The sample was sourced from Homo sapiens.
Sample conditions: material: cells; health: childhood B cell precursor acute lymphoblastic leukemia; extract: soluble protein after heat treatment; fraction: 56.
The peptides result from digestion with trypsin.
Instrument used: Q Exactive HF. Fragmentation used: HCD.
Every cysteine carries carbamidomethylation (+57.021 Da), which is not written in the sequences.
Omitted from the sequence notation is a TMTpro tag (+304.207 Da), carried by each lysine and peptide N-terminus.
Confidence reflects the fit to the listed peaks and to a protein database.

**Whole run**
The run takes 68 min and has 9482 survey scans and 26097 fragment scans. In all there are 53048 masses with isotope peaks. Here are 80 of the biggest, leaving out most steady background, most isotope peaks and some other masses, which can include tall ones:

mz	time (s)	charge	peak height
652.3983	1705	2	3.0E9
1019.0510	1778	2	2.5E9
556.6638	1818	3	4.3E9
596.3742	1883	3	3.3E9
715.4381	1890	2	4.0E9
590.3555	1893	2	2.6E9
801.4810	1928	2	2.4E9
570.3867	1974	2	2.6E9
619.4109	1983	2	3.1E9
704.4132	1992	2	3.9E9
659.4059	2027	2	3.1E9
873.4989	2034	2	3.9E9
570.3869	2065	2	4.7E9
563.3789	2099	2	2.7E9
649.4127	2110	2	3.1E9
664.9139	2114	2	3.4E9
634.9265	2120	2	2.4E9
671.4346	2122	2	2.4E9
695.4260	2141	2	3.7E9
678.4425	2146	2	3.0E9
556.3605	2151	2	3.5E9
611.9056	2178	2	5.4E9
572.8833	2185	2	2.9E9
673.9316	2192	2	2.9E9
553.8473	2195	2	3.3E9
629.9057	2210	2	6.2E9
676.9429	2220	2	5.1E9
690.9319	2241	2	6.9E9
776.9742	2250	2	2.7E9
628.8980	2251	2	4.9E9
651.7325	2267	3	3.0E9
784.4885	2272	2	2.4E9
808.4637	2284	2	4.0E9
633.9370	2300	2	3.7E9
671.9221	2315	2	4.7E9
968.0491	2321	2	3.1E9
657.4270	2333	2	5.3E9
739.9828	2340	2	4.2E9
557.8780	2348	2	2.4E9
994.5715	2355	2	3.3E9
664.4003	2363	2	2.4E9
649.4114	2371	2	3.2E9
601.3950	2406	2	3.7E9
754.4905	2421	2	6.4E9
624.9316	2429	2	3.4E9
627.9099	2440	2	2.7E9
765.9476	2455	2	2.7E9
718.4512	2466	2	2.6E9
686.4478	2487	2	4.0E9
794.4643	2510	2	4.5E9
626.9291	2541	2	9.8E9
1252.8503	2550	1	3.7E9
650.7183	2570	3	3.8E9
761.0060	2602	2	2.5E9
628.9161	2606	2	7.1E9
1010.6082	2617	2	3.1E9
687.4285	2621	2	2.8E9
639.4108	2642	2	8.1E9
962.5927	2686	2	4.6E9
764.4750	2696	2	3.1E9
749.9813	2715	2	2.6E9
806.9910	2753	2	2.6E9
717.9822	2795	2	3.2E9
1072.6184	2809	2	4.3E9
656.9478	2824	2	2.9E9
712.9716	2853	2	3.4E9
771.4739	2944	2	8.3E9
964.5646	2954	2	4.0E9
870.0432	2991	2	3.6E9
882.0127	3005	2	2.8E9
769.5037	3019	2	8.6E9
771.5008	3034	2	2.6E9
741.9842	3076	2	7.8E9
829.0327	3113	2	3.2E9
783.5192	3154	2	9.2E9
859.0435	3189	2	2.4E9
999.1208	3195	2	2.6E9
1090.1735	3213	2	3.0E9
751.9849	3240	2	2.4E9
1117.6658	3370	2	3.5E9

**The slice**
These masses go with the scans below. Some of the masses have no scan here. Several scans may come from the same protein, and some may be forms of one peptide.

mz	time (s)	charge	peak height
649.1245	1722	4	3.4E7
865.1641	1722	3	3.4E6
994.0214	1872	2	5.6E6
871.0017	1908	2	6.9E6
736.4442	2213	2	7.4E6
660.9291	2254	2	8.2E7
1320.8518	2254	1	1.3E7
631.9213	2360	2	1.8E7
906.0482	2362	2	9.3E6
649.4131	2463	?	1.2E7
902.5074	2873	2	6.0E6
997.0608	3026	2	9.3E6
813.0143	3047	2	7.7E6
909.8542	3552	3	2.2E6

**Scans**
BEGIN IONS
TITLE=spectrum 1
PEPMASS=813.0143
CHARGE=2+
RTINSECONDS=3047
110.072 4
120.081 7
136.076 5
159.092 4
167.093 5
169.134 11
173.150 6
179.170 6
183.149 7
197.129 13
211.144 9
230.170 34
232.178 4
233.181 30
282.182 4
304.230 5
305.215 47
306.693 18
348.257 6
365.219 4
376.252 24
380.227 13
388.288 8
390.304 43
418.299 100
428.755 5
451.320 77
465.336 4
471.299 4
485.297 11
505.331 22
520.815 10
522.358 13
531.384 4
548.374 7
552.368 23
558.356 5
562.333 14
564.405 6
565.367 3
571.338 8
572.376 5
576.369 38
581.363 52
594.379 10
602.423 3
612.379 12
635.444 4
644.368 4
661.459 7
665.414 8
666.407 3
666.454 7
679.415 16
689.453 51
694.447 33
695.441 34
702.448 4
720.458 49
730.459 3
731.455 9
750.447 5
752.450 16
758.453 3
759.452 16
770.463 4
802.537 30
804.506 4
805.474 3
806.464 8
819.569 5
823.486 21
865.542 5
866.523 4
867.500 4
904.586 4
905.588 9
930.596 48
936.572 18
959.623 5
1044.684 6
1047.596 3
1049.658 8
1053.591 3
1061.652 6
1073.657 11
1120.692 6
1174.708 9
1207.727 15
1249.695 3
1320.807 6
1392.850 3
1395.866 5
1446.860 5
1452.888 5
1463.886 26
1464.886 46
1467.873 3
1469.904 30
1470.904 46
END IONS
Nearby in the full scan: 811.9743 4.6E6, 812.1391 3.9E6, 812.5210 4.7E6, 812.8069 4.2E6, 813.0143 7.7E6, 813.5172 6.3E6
Fragment assignments: 451.32: y1 | 552.37: y2 | 823.49: y4 | 936.57: y5 | 1049.66: y6 | 1120.69: y7 | 1207.73: y8 | 418.30: b1 | 505.33: b2 | 576.37: b3 | 689.45: b4 | 802.54: b5 | 930.60: b6 | 1073.66: b7 | 1174.71: b8 | 805.47: y4-H2O | 806.46: y4-NH3 | 558.36: b3-H2O | 390.30: a1 | 548.37: a3 | 661.46: a4 | 804.51: p-NH3++ | 305.22: cleaved tag
What it could be:
1) LSALLQE[Methyl]TK: strong, 90%
From: General vesicular transport factor p115 (USO1, O60763)

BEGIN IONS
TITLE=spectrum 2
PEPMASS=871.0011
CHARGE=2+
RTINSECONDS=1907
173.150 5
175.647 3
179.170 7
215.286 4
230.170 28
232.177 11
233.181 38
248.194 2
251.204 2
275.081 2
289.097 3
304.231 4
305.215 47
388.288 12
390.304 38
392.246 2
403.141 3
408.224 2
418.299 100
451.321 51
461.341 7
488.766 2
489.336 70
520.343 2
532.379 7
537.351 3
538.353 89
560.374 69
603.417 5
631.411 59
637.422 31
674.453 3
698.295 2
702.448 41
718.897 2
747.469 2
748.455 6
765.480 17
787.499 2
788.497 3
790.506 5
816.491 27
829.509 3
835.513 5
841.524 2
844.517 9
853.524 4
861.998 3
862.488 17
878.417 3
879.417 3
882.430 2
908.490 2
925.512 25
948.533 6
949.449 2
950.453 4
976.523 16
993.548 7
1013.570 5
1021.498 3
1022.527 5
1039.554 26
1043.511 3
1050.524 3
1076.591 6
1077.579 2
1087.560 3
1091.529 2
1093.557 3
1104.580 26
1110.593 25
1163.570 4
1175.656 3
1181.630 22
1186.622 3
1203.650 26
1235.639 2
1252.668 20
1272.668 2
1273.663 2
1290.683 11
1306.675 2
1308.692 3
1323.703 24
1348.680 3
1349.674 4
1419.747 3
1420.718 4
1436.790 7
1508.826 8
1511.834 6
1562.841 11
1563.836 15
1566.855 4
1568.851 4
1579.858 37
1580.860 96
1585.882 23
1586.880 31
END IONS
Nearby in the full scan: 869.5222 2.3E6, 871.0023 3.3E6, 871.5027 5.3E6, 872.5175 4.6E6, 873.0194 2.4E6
Fragment assignments: 451.32: y1 | 538.35: y2 | 637.42: y3 | 765.48: y4 | 925.51: y5 | 1039.55: y6 | 1110.59: y7 | 1181.63: y8 | 1252.67: y9 | 1323.70: y10 | 418.30: b1 | 489.34: b2 | 560.37: b3 | 631.41: b4 | 702.45: b5 | 816.49: b6 | 976.52: b7 | 1104.58: b8 | 1203.65: b9 | 1290.68: b10 | 520.34: y2-H2O | 747.47: y4-H2O | 748.46: y4-NH3 | 908.49: y5-NH3 | 1022.53: y6-NH3 | 1093.56: y7-NH3 | 1235.64: y9-NH3 | 1306.68: y10-NH3 | 1087.56: b8-NH3 | 1186.62: b9-NH3 | 1272.67: b10-H2O | 1273.66: b10-NH3 | 390.30: a1 | 461.34: a2 | 532.38: a3 | 603.42: a4 | 674.45: a5 | 788.50: a6 | 948.53: a7 | 1076.59: a8 | 1175.66: a9 | 862.00: p-H2O++ | 862.49: p-NH3++ | 275.08: int(NC) | 289.10: int(CQ) | 403.14: int(NCQ) | 305.22: cleaved tag
What it could be:
1) LAAAANCQVSK: very strong, 99%
From: Enhancer of polycomb homolog 1 (EPC1, Q9H2F5)

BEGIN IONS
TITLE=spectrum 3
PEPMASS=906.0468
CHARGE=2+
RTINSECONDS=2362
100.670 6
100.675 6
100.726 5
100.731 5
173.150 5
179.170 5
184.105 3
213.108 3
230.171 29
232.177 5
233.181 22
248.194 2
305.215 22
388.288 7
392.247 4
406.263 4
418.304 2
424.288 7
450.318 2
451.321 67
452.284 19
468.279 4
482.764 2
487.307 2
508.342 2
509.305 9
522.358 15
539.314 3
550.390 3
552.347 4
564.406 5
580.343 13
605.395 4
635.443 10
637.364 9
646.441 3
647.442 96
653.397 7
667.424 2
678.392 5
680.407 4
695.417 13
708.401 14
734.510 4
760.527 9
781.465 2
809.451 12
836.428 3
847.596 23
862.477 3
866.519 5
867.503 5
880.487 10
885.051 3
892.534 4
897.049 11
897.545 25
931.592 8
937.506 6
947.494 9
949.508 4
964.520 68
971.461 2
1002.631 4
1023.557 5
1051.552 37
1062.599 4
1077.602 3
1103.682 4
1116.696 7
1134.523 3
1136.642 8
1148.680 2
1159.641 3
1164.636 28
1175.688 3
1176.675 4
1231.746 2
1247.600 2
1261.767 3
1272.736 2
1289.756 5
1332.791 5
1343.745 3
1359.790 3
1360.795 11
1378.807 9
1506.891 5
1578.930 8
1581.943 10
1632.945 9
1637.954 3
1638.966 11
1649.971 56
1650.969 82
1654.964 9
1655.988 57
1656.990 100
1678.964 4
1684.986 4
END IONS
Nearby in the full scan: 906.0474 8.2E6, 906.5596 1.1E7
Fragment assignments: 451.32: y1 | 550.39: y2 | 647.44: y3 | 760.53: y4 | 931.59: y6 | 1002.63: y7 | 1103.68: y8 | 552.35: y8++ | 1231.75: y10 | 1359.79: y12 | 680.41: y12++ | 452.28: b1 | 509.31: b2 | 580.34: b3 | 637.36: b4 | 708.40: b5 | 809.45: b6 | 880.49: b7 | 937.51: b8 | 1051.55: b9 | 1164.64: b10 | 862.48: b7-H2O | 424.29: a1 | 1023.56: a9 | 1136.64: a10 | 305.22: cleaved tag
What it could be:
1) FGAGATAGNIPVK: strong, 90%
From: Isoform 2 of DAZ-associated protein 2 (DAZAP2, Q15038-2)

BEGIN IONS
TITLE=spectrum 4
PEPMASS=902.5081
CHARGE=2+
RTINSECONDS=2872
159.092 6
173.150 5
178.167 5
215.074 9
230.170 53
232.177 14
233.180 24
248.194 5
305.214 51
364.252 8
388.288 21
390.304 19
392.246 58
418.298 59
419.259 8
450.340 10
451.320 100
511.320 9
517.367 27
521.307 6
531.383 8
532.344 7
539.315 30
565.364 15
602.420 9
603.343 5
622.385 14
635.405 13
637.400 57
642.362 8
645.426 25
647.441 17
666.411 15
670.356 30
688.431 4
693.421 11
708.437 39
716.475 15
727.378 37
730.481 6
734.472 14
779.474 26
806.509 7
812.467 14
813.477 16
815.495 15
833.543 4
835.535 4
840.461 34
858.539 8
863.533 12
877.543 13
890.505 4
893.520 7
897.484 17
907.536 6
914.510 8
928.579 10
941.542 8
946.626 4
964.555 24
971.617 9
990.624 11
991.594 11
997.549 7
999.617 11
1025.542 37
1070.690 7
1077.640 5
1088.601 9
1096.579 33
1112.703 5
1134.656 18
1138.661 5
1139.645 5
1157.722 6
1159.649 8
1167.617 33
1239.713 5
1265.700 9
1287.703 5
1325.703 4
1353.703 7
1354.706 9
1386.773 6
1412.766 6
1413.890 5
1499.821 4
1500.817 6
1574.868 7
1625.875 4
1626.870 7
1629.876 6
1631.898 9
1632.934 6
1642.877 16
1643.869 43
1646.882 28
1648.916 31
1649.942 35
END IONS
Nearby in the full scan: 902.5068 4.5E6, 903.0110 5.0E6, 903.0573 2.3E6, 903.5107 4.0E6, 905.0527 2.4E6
Fragment assignments: 451.32: y1 | 637.40: y2 | 708.44: y3 | 779.47: y4 | 907.54: y5 | 964.56: y6 | 1077.64: y7 | 1134.66: y8 | 1265.70: y9 | 1412.77: y10 | 392.25: b1 | 539.32: b2 | 670.36: b3 | 727.38: b4 | 840.46: b5 | 897.48: b6 | 1025.54: b7 | 1096.58: b8 | 1167.62: b9 | 1353.70: b10 | 890.51: y5-NH3 | 521.31: b2-H2O | 364.25: a1 | 511.32: a2 | 642.36: a3 | 812.47: a5 | 997.55: a7 | 1325.70: a10 | 159.09: W immonium | 305.21: cleaved tag | 1354.71: b10 isotope
What it could be:
1) SFMGLGQAAWK: very strong, 99%
From: Fumarylacetoacetase (FAH, P16930)

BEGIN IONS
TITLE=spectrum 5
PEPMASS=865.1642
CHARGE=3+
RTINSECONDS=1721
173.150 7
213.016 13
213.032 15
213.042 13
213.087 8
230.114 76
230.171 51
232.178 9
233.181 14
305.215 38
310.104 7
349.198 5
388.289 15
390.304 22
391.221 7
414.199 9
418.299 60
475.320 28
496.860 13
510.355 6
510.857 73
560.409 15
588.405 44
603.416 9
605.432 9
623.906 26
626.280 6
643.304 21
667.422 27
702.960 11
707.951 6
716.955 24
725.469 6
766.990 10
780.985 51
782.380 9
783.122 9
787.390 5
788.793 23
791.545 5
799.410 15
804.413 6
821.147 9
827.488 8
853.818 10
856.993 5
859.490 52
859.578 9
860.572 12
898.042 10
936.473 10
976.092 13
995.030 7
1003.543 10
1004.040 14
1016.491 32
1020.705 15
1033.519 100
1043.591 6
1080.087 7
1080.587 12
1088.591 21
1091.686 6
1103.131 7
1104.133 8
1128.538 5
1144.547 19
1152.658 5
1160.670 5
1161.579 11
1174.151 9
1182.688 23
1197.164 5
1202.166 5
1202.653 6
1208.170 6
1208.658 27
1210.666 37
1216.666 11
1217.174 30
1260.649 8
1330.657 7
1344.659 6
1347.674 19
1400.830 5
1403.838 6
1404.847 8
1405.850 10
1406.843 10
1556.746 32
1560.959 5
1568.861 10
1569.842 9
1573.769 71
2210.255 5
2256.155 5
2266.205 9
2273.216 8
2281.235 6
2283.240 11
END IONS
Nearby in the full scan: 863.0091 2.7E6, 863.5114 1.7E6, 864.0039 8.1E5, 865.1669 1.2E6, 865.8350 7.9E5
Fragment assignments: 230.11: y2 | 643.30: y6 | 799.41: y7 | 936.47: y8 | 1033.52: y9 | 1161.58: y10 | 1260.65: y11 | 1347.67: y12 | 1573.77: y14 | 787.39: y14++ | 1003.54: y15++ | 1088.59: y17++ | 418.30: b1 | 475.32: b2 | 588.41: b3 | 1020.71: b4 | 510.86: b4++ | 623.91: b6++ | 667.42: b7++ | 716.96: b8++ | 1560.96: b9 | 780.99: b9++ | 898.04: b11++ | 976.09: b12++ | 1182.69: b16++ | 213.09: y2-NH3 | 626.28: y6-NH3 | 782.38: y7-NH3 | 1016.49: y9-NH3 | 1144.55: y10-NH3 | 1330.66: y12-NH3 | 1556.75: y14-NH3 | 995.03: y15-NH3++ | 1080.09: y17-NH3++ | 707.95: b8-H2O++ | 390.30: a1 | 560.41: a3 | 859.49: p-NH3+++ | 391.22: int(PHR) | 414.20: int(PTTN) | 603.42: int(GIK) | 305.22: cleaved tag | 1004.04: y15++ isotope | 1080.59: y17-NH3++ isotope
What it could be:
1) LGIKPESVQPHRPTTNPN: very strong, 99%
From: Cysteine and glycine-rich protein 2 (CSRP2, Q16527)

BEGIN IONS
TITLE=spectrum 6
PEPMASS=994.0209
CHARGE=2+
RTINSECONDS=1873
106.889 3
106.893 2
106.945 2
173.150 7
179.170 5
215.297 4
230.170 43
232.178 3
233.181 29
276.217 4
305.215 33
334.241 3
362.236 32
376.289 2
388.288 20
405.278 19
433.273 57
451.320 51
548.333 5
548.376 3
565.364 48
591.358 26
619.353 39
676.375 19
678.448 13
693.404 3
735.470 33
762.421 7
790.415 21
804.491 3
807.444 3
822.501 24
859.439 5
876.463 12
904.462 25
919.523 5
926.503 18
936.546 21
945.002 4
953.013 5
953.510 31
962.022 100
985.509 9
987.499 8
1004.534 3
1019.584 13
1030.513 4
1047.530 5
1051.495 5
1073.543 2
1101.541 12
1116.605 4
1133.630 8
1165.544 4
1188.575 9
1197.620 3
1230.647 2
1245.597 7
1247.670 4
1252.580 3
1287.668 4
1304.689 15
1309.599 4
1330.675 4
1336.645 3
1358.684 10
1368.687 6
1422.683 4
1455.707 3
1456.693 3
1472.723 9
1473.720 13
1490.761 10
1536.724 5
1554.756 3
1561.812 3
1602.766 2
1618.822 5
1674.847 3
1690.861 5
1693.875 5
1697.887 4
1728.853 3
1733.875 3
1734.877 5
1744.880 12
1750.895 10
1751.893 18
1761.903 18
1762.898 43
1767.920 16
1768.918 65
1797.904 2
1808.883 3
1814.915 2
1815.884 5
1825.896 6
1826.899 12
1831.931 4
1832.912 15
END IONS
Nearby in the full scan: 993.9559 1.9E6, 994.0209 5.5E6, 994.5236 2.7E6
Fragment assignments: 451.32: y1 | 565.36: y2 | 678.45: y3 | 735.47: y4 | 822.50: y5 | 936.55: y6 | 1197.62: y8 | 1368.69: y10 | 1554.76: y11 | 362.24: b1 | 433.27: b2 | 619.35: b3 | 676.38: b4 | 790.42: b5 | 904.46: b6 | 1051.50: b7 | 1165.54: b8 | 1252.58: b9 | 1309.60: b10 | 1422.68: b11 | 1536.72: b12 | 548.33: y2-NH3 | 804.49: y5-H2O | 919.52: y6-NH3 | 1019.58: y7-CH4SO | 1133.63: y8-CH4SO | 1247.67: y9-CH4SO | 1304.69: y10-CH4SO | 1490.76: y11-CH4SO | 1561.81: y12-CH4SO | 987.50: b7-CH4SO | 1101.54: b8-CH4SO | 1188.58: b9-CH4SO | 1245.60: b10-CH4SO | 1358.68: b11-CH4SO | 1472.72: b12-CH4SO | 334.24: a1 | 405.28: a2 | 591.36: a3 | 762.42: a5 | 876.46: a6 | 962.02: p-CH4SO++ | 985.51: p-NH3++ | 305.22: cleaved tag | 1473.72: b12-CH4SO isotope
What it could be:
1) GAWGNNM[Oxidation]NSGLNK: very strong, 99%
From: Friend leukemia integration 1 transcription factor (FLI1, Q01543)

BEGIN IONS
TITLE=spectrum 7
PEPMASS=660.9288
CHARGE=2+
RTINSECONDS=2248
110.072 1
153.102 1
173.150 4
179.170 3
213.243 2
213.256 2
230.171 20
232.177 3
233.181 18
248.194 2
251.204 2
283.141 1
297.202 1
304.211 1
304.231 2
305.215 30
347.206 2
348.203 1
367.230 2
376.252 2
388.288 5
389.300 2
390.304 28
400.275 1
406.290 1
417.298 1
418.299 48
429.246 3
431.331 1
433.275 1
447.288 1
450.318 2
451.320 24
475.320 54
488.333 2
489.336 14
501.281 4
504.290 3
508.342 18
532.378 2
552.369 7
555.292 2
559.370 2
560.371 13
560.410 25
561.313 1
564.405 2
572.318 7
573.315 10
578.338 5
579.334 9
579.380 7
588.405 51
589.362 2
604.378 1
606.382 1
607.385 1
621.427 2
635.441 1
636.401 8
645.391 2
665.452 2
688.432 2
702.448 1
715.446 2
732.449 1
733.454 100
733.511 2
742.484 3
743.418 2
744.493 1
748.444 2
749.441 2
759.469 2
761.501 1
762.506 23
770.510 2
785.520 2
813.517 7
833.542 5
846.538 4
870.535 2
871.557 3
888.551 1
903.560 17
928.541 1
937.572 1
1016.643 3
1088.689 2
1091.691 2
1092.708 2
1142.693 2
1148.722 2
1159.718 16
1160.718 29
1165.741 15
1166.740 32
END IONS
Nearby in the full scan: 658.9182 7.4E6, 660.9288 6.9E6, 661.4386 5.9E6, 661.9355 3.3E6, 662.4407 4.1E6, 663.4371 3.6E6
Fragment assignments: 451.32: y1 | 508.34: y2 | 579.38: y3 | 636.40: y4 | 733.45: y5 | 367.23: y5++ | 846.54: y6 | 903.56: y7 | 418.30: b1 | 475.32: b2 | 588.41: b3 | 742.48: b5 | 813.52: b6 | 870.54: b7 | 390.30: a1 | 560.41: a3 | 785.52: a6 | 283.14: int(PGAG) | 305.22: cleaved tag
What it could be:
1) IGLPGAGK: strong, 95%
From: Heterogeneous nuclear ribonucleoprotein U (HNRNPU, Q00839) (or a close relative)

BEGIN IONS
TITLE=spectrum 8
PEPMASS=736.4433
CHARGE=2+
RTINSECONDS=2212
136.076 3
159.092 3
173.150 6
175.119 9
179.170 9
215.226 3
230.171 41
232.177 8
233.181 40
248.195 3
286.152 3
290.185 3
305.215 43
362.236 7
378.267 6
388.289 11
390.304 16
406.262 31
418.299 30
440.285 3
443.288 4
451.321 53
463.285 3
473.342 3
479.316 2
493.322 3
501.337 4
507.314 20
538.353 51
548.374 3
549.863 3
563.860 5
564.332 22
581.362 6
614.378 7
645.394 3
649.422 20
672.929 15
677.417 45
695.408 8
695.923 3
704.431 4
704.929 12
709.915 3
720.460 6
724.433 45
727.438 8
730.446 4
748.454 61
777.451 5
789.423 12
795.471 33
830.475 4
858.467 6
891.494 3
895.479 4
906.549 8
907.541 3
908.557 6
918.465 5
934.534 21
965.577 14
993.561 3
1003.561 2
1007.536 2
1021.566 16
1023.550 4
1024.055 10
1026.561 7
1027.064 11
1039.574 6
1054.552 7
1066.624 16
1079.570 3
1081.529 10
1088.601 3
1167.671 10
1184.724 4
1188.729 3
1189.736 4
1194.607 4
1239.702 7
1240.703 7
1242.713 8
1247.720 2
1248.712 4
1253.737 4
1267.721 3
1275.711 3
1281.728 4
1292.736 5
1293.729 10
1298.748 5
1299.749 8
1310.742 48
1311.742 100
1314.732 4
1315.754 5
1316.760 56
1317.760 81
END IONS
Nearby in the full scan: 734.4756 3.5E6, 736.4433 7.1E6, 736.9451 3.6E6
Fragment assignments: 451.32: y1 | 538.35: y2 | 724.43: y3 | 795.47: y4 | 908.56: y5 | 965.58: y6 | 1066.62: y7 | 406.26: b1 | 507.31: b2 | 564.33: b3 | 677.42: b4 | 748.45: b5 | 934.53: b6 | 1021.57: b7 | 730.45: b5-H2O | 1003.56: b7-H2O | 378.27: a1 | 479.32: a2 | 649.42: a4 | 720.46: a5 | 727.44: p-H2O++ | 159.09: W immonium | 305.22: cleaved tag
What it could be:
1) TTGLAWSK: very strong, 99%
From: Adenylyl cyclase-associated protein 1 (CAP1, Q01518)

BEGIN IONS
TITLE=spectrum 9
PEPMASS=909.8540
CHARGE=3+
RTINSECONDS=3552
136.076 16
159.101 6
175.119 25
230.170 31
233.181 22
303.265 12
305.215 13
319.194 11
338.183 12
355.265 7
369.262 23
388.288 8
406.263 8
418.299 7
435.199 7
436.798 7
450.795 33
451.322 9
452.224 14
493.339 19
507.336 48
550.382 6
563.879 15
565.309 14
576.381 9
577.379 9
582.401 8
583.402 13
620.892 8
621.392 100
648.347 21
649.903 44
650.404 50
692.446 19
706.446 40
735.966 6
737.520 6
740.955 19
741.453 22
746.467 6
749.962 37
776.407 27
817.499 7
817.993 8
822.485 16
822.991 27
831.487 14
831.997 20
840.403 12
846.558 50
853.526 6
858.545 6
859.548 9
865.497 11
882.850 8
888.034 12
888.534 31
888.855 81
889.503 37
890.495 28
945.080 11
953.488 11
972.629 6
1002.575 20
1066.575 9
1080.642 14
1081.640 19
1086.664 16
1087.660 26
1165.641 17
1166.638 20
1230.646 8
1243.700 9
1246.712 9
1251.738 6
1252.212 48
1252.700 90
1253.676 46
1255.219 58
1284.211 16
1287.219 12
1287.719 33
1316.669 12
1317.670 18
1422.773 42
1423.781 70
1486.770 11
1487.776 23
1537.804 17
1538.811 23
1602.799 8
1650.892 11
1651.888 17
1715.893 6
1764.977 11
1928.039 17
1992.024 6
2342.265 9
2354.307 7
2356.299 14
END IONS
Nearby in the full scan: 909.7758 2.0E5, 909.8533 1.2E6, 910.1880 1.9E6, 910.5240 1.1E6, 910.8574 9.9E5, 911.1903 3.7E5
Fragment assignments: 175.12: y1 | 338.18: y2 | 452.22: y3 | 565.31: y4 | 840.40: y6 | 953.49: y7 | 1066.58: y8 | 1316.67: y10 | 1486.77: y12 | 737.52: b1 | 369.26: b1++ | 450.80: b2++ | 507.34: b3++ | 563.88: b4++ | 621.39: b5++ | 649.90: b6++ | 706.45: b7++ | 749.96: b8++ | 831.49: b9++ | 888.03: b10++ | 435.20: y3-NH3 | 648.35: y5-CH4SO | 776.41: y6-CH4SO | 1002.58: y8-CH4SO | 1165.64: y9-CH4SO | 1422.77: y12-CH4SO | 1537.80: y13-CH4SO | 1650.89: y14-CH4SO | 740.96: b8-H2O++ | 741.45: b8-NH3++ | 822.49: b9-H2O++ | 136.08: Y immonium | 305.22: cleaved tag | 650.40: b6++ isotope | 822.99: b9-H2O++ isotope | 1166.64: y9-CH4SO isotope | 1317.67: y10 isotope | 1423.78: y12-CH4SO isotope | 1538.81: y13-CH4SO isotope | 1651.89: y14-CH4SO isotope
What it could be:
1) KYLLDGISYLLQM[Oxidation]LNYR: very strong, 99%
From: RAB7A-interacting MON1-CCZ1 complex subunit 1 (RIMOC1, A6NDU8)

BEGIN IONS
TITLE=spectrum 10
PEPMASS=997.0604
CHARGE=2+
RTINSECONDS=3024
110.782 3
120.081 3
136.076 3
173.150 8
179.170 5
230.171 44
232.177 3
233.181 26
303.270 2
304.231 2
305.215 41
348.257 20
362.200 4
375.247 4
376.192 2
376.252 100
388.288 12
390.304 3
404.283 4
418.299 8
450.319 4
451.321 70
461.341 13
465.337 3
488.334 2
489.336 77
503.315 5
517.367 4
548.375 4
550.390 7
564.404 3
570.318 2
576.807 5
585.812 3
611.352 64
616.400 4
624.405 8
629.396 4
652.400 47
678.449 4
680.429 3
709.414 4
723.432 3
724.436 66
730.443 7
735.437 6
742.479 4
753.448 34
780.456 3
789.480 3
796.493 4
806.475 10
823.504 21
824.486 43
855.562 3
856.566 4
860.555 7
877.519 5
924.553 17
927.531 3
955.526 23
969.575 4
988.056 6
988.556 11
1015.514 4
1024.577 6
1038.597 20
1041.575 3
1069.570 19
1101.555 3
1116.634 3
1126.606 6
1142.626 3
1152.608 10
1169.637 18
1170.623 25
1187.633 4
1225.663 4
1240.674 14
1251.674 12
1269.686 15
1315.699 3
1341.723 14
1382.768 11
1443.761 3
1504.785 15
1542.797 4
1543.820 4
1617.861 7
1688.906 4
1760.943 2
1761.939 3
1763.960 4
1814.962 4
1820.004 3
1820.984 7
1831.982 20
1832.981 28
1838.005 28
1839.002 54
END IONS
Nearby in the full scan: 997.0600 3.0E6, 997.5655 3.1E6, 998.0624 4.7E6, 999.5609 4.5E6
Fragment assignments: 451.32: y1 | 611.35: y2 | 724.44: y3 | 823.50: y4 | 924.55: y5 | 1038.60: y6 | 1169.64: y7 | 1240.67: y8 | 1341.72: y9 | 1504.79: y10 | 1617.86: y11 | 376.25: b1 | 489.34: b2 | 652.40: b3 | 753.45: b4 | 824.49: b5 | 955.53: b6 | 1069.57: b7 | 1170.62: b8 | 1269.69: b9 | 1382.77: b10 | 1542.80: b11 | 576.81: y7-NH3++ | 735.44: b4-H2O | 806.48: b5-H2O | 1152.61: b8-H2O | 1251.67: b9-H2O | 348.26: a1 | 461.34: a2 | 624.41: a3 | 796.49: a5 | 927.53: a6 | 1041.58: a7 | 1142.63: a8 | 988.06: p-H2O++ | 988.56: p-NH3++ | 136.08: Y immonium | 305.22: cleaved tag
What it could be:
1) AIYTAMNTVLCK: very strong, 99%
From: Acyl-CoA dehydrogenase family member 10 (ACAD10, Q6JQN1)

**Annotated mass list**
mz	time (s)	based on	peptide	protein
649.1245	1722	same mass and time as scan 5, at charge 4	LGIKPESVQPHRPTTNPN	CSRP2
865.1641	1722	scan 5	LGIKPESVQPHRPTTNPN	CSRP2
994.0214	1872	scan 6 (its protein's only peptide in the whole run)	GAWGNNM[Oxidation]NSGLNK	FLI1 (rests on one peptide)
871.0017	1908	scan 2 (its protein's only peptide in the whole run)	LAAAANCQVSK	EPC1 (rests on one peptide)
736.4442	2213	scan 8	TTGLAWSK	CAP1
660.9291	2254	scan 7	IGLPGAGK	HNRNPU (or a close relative)
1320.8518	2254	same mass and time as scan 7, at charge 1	IGLPGAGK	HNRNPU (or a close relative)
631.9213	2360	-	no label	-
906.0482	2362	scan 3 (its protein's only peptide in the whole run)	FGAGATAGNIPVK	DAZAP2 (rests on one peptide)
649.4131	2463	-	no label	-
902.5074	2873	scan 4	SFMGLGQAAWK	FAH
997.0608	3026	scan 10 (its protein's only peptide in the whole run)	AIYTAMNTVLCK	ACAD10 (rests on one peptide)
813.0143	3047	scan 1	LSALLQE[Methyl]TK	USO1
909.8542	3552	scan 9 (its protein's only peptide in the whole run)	KYLLDGISYLLQM[Oxidation]LNYR	RIMOC1 (rests on one peptide)